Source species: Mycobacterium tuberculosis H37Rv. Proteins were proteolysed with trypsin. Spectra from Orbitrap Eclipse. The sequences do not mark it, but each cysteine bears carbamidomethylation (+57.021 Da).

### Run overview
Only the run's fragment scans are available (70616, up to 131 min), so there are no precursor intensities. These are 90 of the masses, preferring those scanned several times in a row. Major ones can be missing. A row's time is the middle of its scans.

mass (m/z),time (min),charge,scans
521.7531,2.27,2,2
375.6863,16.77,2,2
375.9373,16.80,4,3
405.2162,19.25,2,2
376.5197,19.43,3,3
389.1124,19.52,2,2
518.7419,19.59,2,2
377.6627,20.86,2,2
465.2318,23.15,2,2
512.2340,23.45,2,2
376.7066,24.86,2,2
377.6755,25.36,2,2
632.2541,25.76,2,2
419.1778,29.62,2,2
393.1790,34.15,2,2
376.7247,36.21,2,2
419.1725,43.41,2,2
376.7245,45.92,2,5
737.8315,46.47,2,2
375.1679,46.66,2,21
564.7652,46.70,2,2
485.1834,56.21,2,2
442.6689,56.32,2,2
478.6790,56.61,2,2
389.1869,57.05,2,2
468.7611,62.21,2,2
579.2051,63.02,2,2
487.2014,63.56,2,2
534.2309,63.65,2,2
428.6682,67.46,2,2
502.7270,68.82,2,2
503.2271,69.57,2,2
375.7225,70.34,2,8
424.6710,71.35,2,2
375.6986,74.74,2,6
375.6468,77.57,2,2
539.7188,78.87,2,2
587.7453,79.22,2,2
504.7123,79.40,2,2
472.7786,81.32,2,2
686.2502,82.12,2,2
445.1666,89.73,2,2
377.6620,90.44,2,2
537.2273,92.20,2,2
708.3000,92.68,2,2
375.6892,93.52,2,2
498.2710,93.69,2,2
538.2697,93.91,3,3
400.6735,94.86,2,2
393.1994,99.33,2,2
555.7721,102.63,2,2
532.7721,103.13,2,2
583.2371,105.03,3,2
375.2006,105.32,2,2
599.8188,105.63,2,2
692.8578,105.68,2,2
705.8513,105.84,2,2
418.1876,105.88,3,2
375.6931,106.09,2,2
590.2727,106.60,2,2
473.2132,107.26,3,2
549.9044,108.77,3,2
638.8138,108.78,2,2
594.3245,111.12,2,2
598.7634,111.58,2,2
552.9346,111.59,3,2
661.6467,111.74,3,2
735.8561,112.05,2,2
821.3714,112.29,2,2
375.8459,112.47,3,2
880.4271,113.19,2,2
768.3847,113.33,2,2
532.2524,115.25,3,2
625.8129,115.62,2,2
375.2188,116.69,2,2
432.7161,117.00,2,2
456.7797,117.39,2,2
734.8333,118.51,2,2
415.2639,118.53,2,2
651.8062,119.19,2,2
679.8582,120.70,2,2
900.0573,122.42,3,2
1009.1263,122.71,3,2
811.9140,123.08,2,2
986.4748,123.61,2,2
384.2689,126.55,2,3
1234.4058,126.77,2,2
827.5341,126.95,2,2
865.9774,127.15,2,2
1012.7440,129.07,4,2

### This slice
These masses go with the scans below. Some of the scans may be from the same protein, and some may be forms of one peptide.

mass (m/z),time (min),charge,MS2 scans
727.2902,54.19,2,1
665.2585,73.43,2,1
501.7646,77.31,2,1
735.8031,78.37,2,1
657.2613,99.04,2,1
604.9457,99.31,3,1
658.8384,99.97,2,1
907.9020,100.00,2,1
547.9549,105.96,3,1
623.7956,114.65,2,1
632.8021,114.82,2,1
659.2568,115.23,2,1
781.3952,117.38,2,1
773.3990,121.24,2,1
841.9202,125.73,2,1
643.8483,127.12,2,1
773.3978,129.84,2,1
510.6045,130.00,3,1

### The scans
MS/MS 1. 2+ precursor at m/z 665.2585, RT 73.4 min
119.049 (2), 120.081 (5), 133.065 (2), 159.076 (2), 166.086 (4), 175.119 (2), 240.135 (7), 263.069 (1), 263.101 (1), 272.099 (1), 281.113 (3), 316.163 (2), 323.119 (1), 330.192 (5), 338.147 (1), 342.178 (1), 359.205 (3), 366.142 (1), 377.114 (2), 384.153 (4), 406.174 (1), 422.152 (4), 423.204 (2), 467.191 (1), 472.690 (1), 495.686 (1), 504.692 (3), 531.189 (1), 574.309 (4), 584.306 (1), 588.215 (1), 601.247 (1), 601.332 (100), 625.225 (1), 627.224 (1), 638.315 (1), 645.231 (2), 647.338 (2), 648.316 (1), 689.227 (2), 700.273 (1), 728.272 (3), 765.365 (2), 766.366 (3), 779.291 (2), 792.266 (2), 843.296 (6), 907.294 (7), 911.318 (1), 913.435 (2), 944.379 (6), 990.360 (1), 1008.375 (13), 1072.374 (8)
Interpretation: ASVPGGGDM[Oxidation]GGM[Oxidation]DF (prob. 90%)
Fragment ions:
120.081  F immonium
159.076  b2
166.086  y1
240.135  b3-H2O
263.101  y2-H2O
281.113  y2
625.225  y6-CH4SO
689.227  y6
911.318  y10-CH4SO
1008.375  y11-CH4SO
1072.374  y11

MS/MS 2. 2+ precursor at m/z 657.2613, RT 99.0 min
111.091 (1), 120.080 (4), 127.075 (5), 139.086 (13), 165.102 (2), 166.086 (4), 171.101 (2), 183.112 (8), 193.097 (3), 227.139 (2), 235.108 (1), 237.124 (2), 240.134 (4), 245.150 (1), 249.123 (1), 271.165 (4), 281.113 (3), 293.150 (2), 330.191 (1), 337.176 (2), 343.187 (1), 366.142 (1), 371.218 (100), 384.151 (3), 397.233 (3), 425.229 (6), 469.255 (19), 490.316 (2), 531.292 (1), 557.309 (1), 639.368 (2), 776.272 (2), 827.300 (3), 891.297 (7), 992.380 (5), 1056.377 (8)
Interpretation: ASVPGGGDM[Oxidation]GGMDF (prob. 30%); alternatively ASVPGGGDMGGM[Oxidation]DF (prob. 30%)
The fragments leave the site open.
Fragment ions for the first candidate:
120.080  F immonium
166.086  y1
240.134  b3-H2O
281.113  y2
992.380  y11-CH4SO
1056.377  y11

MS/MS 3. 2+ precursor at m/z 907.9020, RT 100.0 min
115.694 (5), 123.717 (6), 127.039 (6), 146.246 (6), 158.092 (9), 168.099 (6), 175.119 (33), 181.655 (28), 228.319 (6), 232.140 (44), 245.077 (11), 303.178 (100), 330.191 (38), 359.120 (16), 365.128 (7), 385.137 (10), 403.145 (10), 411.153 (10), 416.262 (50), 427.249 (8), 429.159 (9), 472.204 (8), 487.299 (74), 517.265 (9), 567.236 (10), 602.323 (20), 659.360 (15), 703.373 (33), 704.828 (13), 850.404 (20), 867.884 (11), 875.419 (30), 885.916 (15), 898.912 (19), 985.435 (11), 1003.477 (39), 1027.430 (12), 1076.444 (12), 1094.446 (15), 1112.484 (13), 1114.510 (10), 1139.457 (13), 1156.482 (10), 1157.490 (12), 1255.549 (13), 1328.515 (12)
Interpretation: DETTIVEGAGDTDAIAGR and an aluminium ion in place of three protons (+23.958 Da), position not fixed by the fragments (prob. 90%)
Fragment ions:
158.092  y1-NH3
175.119  y1
232.140  y2
245.077  b2
303.178  y3
403.145  int. DTDA
416.262  y4
429.159  b4-H2O
487.299  y5
602.323  y6
703.373  y7
875.419  y9
1003.477  y11
1139.457  y12-NH3
1156.482  y12
1157.490  y12 M+1
1255.549  y13
1328.515  b13

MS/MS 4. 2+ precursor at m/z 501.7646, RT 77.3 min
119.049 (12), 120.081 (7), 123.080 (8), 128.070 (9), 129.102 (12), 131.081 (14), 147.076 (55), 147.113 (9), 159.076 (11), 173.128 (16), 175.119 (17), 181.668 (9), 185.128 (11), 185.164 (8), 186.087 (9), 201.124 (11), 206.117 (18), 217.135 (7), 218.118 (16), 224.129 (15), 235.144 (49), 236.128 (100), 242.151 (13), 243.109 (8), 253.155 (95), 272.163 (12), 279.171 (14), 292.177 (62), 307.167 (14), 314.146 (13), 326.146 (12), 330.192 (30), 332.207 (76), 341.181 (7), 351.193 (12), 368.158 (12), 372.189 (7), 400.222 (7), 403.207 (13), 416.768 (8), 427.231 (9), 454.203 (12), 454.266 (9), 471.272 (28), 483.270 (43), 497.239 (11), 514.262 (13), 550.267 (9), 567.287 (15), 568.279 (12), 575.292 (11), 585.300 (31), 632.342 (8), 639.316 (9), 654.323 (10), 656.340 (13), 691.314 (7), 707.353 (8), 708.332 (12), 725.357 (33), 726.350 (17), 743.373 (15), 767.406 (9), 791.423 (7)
Interpretation: SALQNAASIAG (prob. 99%)
Fragment ions:
131.081  a2
147.076  y2
159.076  b2
242.151  y3-H2O
272.163  b3
314.146  int. QNA
400.222  b4
427.231  int. ALQN
497.239  b5-NH3
514.262  b5
567.287  b6-H2O
568.279  b6-NH3
585.300  b6
639.316  b7-NH3
656.340  b7
725.357  b8-H2O
726.350  b8-NH3
743.373  b8

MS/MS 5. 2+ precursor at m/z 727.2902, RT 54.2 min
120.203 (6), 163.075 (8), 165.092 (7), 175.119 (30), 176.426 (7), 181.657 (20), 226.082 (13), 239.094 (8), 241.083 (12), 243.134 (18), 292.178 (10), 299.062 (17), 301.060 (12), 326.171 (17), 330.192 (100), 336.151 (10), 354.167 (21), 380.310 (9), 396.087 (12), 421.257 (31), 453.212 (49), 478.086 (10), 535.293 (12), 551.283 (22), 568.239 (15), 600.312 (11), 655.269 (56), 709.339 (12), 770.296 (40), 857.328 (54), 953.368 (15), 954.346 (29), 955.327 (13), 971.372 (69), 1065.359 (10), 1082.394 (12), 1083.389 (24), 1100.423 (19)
Interpretation: [Gln->pyro-Glu]-QEIENSDSDYDR (prob. 99%)
Fragment ions:
175.119  y1
241.083  b2
243.134  int. EI
326.171  a3
354.167  b3
453.212  y3
568.239  y4
655.269  y5
770.296  y6
857.328  y7
953.368  y8-H2O
954.346  y8-NH3
971.372  y8
1082.394  y9-H2O
1083.389  y9-NH3
1100.423  y9

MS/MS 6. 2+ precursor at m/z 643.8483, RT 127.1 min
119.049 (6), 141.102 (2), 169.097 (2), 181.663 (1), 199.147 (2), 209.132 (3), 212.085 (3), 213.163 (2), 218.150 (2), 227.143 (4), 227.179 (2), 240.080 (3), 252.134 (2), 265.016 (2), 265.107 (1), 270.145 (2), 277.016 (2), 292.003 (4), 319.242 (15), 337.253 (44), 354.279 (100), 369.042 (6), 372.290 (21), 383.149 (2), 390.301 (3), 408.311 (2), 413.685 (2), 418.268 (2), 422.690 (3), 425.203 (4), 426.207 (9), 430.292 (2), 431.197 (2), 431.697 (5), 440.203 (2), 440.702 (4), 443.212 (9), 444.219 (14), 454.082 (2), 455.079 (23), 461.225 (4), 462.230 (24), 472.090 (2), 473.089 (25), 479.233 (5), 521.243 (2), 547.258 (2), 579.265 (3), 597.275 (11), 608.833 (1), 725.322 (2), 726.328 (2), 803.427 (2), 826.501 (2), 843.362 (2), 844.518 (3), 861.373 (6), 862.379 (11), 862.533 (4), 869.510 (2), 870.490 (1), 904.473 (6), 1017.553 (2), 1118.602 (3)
Interpretation: APTITNDGVSIAK (prob. 70%)
Fragment ions:
141.102  a2
169.097  b2
218.150  y2
252.134  b3-H2O
270.145  b3
418.268  y4
803.427  y8
904.473  y9
1017.553  y10
1118.602  y11

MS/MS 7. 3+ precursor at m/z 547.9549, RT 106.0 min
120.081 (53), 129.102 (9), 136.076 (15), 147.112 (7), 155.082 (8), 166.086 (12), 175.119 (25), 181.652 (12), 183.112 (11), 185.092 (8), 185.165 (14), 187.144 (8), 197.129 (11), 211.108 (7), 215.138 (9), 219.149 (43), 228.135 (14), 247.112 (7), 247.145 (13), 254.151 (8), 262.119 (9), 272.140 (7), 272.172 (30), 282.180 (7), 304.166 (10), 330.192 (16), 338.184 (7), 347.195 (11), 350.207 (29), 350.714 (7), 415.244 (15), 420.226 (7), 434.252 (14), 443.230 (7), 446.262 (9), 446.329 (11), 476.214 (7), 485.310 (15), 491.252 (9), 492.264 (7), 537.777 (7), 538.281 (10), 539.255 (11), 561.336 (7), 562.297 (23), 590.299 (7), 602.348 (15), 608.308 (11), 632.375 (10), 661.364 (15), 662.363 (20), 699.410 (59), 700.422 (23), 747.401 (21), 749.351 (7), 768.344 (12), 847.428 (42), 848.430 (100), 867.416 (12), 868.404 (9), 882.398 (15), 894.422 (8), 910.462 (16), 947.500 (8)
Interpretation: [Gln->pyro-Glu]-QIAFNSGLEPGVVAEK (prob. 90%)
Fragment ions:
120.081  F immonium
129.102  y1-H2O
147.112  y1
197.129  a2
254.151  int. PGV
347.195  y3
350.207  y7(2+)
443.230  b4
446.262  y4
539.255  b5-H2O
602.348  y6
699.410  y7

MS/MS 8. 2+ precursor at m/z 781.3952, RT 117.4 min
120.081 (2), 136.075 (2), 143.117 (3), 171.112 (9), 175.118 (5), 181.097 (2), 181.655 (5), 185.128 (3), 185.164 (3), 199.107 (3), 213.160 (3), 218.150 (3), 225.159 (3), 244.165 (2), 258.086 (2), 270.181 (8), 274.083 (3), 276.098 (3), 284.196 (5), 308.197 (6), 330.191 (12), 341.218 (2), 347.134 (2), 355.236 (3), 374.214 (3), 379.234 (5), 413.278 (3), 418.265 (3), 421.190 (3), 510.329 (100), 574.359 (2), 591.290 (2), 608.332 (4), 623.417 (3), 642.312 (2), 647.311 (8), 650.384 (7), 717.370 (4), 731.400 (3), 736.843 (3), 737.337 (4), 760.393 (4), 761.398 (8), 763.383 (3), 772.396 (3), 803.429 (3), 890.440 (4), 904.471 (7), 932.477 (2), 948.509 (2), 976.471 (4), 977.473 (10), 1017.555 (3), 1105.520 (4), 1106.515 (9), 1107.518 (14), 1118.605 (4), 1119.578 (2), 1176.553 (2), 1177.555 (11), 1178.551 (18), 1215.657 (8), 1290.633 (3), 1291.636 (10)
Interpretation: W[Dioxidation]GAPTITNDGVSIAK (prob. 40%)
Fragment ions:
218.150  y2
258.086  b2-H2O
276.098  b2
347.134  b3
418.265  y4
574.359  y6
608.332  y12(2+)
772.396  parent-H2O(2+)
803.429  y8
904.471  y9
1017.555  y10
1118.605  y11
1215.657  y12

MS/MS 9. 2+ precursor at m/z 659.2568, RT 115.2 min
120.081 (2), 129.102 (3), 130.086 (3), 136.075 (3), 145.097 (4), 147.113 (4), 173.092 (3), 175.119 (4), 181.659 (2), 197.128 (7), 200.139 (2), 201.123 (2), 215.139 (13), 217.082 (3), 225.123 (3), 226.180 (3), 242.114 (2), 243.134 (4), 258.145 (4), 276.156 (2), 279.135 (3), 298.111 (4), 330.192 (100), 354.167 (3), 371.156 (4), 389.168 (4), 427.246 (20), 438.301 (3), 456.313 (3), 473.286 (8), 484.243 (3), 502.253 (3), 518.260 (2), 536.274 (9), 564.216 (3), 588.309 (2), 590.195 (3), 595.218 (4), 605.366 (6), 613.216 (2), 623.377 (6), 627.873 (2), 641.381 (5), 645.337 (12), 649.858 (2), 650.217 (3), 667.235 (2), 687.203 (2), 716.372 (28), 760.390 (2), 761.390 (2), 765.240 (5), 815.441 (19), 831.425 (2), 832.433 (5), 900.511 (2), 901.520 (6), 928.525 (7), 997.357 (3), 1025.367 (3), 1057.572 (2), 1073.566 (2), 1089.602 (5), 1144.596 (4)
Interpretation: EIELEDPYEK, carrying an iron(III) ion in place of three protons (+52.911 Da) at an undetermined site (prob. 40%)
Fragment ions:
129.102  y1-H2O
130.086  y1-NH3
136.075  Y immonium
147.113  y1
215.139  a2
225.123  b2-H2O
243.134  b2
258.145  y2-H2O
276.156  y2
518.260  y4-H2O
536.274  y4

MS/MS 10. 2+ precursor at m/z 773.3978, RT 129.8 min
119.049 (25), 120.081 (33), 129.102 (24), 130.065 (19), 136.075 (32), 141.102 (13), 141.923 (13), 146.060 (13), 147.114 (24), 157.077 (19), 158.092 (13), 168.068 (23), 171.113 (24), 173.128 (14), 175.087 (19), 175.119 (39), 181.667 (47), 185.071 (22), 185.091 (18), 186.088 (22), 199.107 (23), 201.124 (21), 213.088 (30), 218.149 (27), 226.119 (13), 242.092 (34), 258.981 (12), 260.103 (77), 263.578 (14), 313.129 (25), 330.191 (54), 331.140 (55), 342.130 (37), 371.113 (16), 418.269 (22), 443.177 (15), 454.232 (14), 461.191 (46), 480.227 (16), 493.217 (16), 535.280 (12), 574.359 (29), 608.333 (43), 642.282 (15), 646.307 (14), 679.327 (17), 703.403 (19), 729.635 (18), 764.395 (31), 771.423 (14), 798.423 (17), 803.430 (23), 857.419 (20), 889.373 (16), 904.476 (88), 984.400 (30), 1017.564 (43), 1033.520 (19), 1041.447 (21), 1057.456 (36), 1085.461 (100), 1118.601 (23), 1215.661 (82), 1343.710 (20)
Interpretation: W[Oxidation]GAPTITNDGVSIAK (prob. 90%)
Fragment ions:
129.102  y1-H2O
147.114  y1
175.087  a1
201.124  y2-NH3
218.149  y2
226.119  int. GAP
242.092  b2-H2O
260.103  b2
313.129  b3-H2O
331.140  b3
418.269  y4
574.359  y6
608.333  y12(2+)
764.395  parent-H2O(2+)
803.430  y8
857.419  b8
904.476  y9
1017.564  y10
1118.601  y11
1215.661  y12
1343.710  y14

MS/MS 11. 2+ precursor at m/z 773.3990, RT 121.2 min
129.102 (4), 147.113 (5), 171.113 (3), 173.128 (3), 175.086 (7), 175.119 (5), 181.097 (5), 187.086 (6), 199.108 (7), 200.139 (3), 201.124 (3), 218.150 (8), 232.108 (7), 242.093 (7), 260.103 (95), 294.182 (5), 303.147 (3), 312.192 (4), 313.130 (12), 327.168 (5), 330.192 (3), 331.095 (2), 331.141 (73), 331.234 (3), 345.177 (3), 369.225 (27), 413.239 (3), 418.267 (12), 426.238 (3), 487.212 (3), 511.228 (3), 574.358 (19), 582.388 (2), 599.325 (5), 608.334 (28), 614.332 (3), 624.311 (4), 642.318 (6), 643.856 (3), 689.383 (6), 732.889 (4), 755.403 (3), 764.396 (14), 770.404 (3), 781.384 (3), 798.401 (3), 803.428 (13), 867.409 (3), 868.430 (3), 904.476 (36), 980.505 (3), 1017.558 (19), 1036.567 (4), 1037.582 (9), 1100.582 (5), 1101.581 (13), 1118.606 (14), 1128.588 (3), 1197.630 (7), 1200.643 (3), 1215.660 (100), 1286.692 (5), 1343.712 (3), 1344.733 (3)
Same precursor as scan 10, but 9 min earlier. Shared peaks include that scan's y6, y8, y9, y10, y11, y12, y12(2+) and y14.
Interpretation: W[Oxidation]GAPTITNDGVSIAK (prob. 85%)
Fragment ions:
129.102  y1-H2O
147.113  y1
171.113  int. PT-CO
175.086  a1
181.097  int. PT-H2O
199.108  int. PT
200.139  y2-H2O
201.124  y2-NH3
218.150  y2
232.108  a2
242.093  b2-H2O
260.103  b2
294.182  int. PTI-H2O
303.147  a3
312.192  int. PTI
313.130  b3-H2O
327.168  int. GAPT
331.141  b3
331.234  y3
413.239  int. PTIT
418.267  y4
511.228  b5-H2O
574.358  y6
599.325  y12-H2O(2+)
608.334  y12(2+)
624.311  b6-H2O
643.856  y13(2+)
689.383  y7
764.396  parent-H2O(2+)
803.428  y8
904.476  y9
1017.558  y10
1101.581  y11-NH3
1118.606  y11
1215.660  y12
1286.692  y13
1343.712  y14

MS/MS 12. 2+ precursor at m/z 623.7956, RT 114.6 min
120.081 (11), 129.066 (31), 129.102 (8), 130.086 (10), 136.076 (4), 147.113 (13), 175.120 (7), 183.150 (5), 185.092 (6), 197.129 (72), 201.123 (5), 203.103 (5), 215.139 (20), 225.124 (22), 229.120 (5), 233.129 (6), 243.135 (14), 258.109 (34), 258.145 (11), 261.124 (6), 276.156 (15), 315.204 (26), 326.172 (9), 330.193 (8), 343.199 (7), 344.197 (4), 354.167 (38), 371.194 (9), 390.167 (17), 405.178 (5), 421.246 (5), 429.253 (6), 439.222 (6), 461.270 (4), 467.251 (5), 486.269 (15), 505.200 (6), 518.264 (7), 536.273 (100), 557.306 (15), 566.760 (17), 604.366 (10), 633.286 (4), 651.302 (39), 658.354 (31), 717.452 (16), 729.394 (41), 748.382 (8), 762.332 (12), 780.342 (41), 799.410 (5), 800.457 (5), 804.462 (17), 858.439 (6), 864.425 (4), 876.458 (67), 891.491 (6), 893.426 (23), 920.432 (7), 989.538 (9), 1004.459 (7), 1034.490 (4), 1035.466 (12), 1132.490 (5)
Interpretation: EIE[Dehydrated]LEDPYEK (prob. 90%)
Fragment ions:
129.102  y1-H2O
130.086  y1-NH3
136.076  Y immonium
147.113  y1
215.139  a2
225.124  b2-H2O
243.135  b2
258.145  y2-H2O
276.156  y2
326.172  a3
354.167  b3
390.167  int. PYE
439.222  y3
467.251  b4
518.264  y4-H2O
536.273  y4
633.286  y5-H2O
651.302  y5
762.332  y6-H2O
780.342  y6
893.426  y7
1004.459  y8

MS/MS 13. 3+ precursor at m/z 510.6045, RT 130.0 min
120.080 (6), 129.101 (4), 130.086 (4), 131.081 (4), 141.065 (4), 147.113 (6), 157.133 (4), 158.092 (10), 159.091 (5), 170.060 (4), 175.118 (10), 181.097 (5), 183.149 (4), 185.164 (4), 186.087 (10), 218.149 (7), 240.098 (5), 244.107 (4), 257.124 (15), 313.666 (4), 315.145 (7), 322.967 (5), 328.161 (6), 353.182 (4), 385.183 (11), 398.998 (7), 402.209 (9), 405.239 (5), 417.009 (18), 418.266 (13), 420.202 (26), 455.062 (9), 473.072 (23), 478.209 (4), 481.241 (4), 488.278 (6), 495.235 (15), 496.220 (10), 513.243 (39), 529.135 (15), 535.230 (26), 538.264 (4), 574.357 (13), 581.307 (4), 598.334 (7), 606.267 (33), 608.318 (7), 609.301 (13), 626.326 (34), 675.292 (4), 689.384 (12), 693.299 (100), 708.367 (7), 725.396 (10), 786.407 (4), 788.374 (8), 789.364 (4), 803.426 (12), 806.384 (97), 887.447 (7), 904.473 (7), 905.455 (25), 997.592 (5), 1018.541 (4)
Against scan 10, this peptide measures about 15.99 Da lighter. Shared peaks include scan 10's y1, y2, y4, y6, y8 and y9. Shifted by that mass: scan 10's b2 to 244.107, b3 to 315.145.
Interpretation: WGAPTITNDGVSIAK (prob. 99%)
Fragment ions:
129.101  y1-H2O
130.086  y1-NH3
147.113  y1
159.091  W immonium
218.149  y2
244.107  b2
315.145  b3
418.266  y4
495.235  b5-H2O
513.243  b5
574.357  y6
598.334  a6
608.318  b6-H2O
626.326  b6
689.384  y7
786.407  y8-NH3
803.426  y8
887.447  y9-NH3
904.473  y9

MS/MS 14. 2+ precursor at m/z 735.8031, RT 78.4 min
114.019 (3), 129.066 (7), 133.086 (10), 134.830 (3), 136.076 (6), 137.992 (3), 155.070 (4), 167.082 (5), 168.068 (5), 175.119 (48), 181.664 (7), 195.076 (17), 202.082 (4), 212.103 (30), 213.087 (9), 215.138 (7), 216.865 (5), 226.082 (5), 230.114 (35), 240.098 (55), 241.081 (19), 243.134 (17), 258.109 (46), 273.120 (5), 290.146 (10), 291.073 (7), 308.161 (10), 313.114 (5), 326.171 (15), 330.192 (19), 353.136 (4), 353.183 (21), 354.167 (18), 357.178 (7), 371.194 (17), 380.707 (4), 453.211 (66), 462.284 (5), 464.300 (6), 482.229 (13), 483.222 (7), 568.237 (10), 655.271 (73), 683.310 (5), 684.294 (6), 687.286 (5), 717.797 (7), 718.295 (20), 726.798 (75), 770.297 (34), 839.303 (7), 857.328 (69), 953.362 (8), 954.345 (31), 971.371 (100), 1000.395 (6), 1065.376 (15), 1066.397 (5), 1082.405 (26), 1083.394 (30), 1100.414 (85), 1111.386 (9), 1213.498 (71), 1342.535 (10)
Relative to scan 5, this peptide measures about 17.03 Da heavier. The peaks in common include scan 5's y1, y3, y4, y5, y6, y7, y8 and y9. Shifted by that mass: scan 5's b2 to 258.109, b3 to 371.194.
Interpretation: QEIENSDSDYDR (prob. 99%)
Fragment ions:
136.076  Y immonium
175.119  y1
202.082  int. NS
215.138  int. EI-CO
230.114  a2
240.098  b2-H2O
241.081  b2-NH3
243.134  int. EI
258.109  b2
273.120  y2-NH3
290.146  y2
353.183  b3-H2O
354.167  b3-NH3
357.178  int. IEN
371.194  b3
453.211  y3
482.229  b4-H2O
568.237  y4
655.271  y5
726.798  parent-H2O(2+)
770.297  y6
857.328  y7
953.362  y8-H2O
954.345  y8-NH3
971.371  y8
1000.395  b9-H2O
1082.405  y9-H2O
1083.394  y9-NH3
1100.414  y9
1213.498  y10
1342.535  y11

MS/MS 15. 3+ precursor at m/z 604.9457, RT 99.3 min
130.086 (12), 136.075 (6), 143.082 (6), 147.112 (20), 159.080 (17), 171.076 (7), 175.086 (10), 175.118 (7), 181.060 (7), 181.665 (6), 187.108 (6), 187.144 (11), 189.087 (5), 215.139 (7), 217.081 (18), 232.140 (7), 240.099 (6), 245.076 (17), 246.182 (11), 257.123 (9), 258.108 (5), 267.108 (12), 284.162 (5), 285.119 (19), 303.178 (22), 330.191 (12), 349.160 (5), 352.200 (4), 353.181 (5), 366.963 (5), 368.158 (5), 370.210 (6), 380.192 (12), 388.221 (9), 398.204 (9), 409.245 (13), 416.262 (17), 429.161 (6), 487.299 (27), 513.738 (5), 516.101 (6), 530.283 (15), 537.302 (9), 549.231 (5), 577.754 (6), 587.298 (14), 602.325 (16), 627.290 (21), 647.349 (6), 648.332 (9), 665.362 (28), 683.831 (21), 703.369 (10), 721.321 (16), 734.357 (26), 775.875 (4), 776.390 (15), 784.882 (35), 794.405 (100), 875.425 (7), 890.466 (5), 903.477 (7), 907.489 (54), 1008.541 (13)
Relative to scan 3, this peptide measures about 1.97 Da lighter. The peaks in common include that scan's y1, y2, y3, y4, y5, y6, y7 and y9.
Interpretation: DETTIVEGAGDTDAIAGR plus a sodium ion in place of a proton (+21.982 Da), site not determined (prob. 90%)
Fragment ions:
175.118  y1
217.081  a2
232.140  y2
245.076  b2
303.178  y3
416.262  y4
429.161  b4-H2O
487.299  y5
577.754  y12(2+)
602.325  y6
627.290  y13(2+)
683.831  y14(2+)
703.369  y7
734.357  y15(2+)
775.875  y16-H2O(2+)
784.882  y16(2+)
875.425  y9

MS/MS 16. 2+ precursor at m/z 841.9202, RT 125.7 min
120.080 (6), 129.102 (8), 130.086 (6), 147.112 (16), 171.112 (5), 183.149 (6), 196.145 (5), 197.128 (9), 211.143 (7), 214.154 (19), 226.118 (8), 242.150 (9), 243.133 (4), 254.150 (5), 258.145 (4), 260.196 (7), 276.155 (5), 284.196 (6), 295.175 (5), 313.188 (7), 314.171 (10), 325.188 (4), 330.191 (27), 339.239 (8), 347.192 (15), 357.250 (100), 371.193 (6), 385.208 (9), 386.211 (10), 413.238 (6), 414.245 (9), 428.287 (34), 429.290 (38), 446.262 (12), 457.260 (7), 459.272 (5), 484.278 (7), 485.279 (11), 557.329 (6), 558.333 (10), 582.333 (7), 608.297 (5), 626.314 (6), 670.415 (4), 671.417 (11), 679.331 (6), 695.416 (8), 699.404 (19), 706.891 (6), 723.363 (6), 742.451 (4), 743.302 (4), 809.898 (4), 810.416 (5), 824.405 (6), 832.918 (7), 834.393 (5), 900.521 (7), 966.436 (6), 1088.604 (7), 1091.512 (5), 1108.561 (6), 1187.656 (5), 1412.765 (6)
Interpretation: QIAFNSGLEPGVVAEK + an aluminium ion in place of three protons (+23.958 Da) (site open) (prob. 40%)
Fragment ions:
120.080  F immonium
129.102  y1-H2O
130.086  y1-NH3
147.112  y1
214.154  a2
242.150  b2
254.150  int. PGV
258.145  y2-H2O
276.155  y2
295.175  b3-H2O
313.188  b3
347.192  y3
446.262  y4
699.404  y7
832.918  parent-H2O(2+)
834.393  y8-H2O

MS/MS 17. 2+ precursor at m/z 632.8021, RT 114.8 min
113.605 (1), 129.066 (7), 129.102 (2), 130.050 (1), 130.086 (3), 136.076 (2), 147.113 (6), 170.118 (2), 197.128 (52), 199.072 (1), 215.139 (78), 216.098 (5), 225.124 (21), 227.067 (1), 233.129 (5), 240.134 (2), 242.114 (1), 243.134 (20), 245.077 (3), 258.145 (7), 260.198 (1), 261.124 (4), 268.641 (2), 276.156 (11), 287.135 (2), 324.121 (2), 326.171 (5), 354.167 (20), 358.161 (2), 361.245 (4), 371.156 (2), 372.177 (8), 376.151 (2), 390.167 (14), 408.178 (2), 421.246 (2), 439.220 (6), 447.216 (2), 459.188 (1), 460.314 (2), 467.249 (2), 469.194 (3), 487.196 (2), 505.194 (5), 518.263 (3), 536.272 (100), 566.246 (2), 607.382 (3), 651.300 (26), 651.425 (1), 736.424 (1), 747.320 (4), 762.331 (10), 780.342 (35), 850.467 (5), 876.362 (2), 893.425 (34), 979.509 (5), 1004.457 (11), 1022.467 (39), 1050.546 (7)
Against scan 12, the neutral mass is about 18.01 Da heavier. Recurring here: scan 12's b2, y1, y2, y3, y4, y5, y6 and y7. Moved by the same mass: that scan's b3 to 372.177, y8 to 1022.467.
Interpretation: EIELEDPYEK (prob. 99%)
Fragment ions:
129.102  y1-H2O
130.086  y1-NH3
136.076  Y immonium
147.113  y1
215.139  a2
225.124  b2-H2O
227.067  int. ED-H2O
233.129  int. PY-CO
243.134  b2
245.077  int. ED
258.145  y2-H2O
261.124  int. PY
276.156  y2
354.167  b3-H2O
358.161  int. LED
372.177  b3
376.151  int. DPY
390.167  int. PYE
439.220  y3
447.216  y7(2+)
467.249  b4-H2O
505.194  int. EDPY
518.263  y4-H2O
536.272  y4
651.300  y5
762.331  y6-H2O
780.342  y6
893.425  y7
1004.457  y8-H2O
1022.467  y8
Apparently also in the isolation window: TNAENEFVTIK/2 at m/z 633.32, with b2 216.098, y2 260.198, b3 287.135, y3 361.245, y4 460.314, y5 607.382, y6 736.424, y7 850.467, y8 979.509, y9 1050.546

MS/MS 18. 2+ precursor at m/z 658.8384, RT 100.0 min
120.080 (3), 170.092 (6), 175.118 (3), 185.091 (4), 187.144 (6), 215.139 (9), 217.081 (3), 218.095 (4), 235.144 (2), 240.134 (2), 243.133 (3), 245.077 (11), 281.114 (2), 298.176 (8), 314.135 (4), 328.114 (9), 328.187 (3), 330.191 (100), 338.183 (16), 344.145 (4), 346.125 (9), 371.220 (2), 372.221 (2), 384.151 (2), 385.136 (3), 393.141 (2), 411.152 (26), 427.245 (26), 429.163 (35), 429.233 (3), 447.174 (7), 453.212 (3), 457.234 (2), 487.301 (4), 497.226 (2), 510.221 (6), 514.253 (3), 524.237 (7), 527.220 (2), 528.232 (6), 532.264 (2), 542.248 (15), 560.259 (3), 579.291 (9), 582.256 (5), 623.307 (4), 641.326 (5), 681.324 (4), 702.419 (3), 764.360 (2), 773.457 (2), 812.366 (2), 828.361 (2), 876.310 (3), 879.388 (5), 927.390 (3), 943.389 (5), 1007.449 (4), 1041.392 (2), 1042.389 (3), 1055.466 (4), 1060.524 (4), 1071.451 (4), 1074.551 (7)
Interpretation: LEGDEATGANIVK (prob. 90%)
Fragment ions:
215.139  a2
243.133  b2
702.419  y7
773.457  y8
1074.551  y11
Apparently also in the isolation window: NMQDM[Oxidation]VEDYR/2 at m/z 658.77, with y1 175.118, y2 338.183, y3 453.212, y4 582.256, y5 681.324, y6 828.361, y7 943.389

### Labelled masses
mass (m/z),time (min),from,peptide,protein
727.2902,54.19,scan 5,[Gln->pyro-Glu]-QEIENSDSDYDR,groEL2
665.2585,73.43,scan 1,ASVPGGGDM[Oxidation]GGM[Oxidation]DF,groEL2
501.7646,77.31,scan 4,SALQNAASIAG,groEL2
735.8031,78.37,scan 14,QEIENSDSDYDR,groEL2
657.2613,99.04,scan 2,ASVPGGGDM[Oxidation]GGMDF (only a guess),"groEL2, if the peptide is right"
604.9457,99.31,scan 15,DETTIVEGAGDTDAIAGR with a sodium ion in place of a proton (+21.982 Da) (unlocalised),groEL2
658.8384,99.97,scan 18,LEGDEATGANIVK,groEL2
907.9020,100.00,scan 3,"DETTIVEGAGDTDAIAGR, carrying an aluminium ion in place of three protons (+23.958 Da) at an undetermined site",groEL2
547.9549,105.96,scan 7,[Gln->pyro-Glu]-QIAFNSGLEPGVVAEK,groEL2
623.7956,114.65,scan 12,EIE[Dehydrated]LEDPYEK,groEL2
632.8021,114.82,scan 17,EIELEDPYEK,groEL2
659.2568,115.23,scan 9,EIELEDPYEK with an iron(III) ion in place of three protons (+52.911 Da) (unlocalised) (only a guess),"groEL2, if the peptide is right"
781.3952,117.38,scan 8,W[Dioxidation]GAPTITNDGVSIAK (only a guess),"groEL2, if the peptide is right"
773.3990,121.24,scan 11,W[Oxidation]GAPTITNDGVSIAK,groEL2
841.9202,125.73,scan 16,QIAFNSGLEPGVVAEK + an aluminium ion in place of three protons (+23.958 Da) (site open) (only a guess),"groEL2, if the peptide is right"
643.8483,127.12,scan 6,APTITNDGVSIAK (uncertain),"groEL2, if the peptide is right"
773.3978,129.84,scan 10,W[Oxidation]GAPTITNDGVSIAK,groEL2
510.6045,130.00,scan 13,WGAPTITNDGVSIAK,groEL2

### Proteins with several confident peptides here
- Scans 1, 3, 4, 5, 7, 10, 11, 12, 13, 14, 15, 17 and 18: 8 peptides of Chaperonin GroEL 2 (groEL2, P9WPE7). These scans cover residues 43-67, 326-343, 349-360, 429-441, 450-465, 499-509 and 527-540 of its 540 residues. Scans 2, 6, 8, 9 and 16 may belong here too.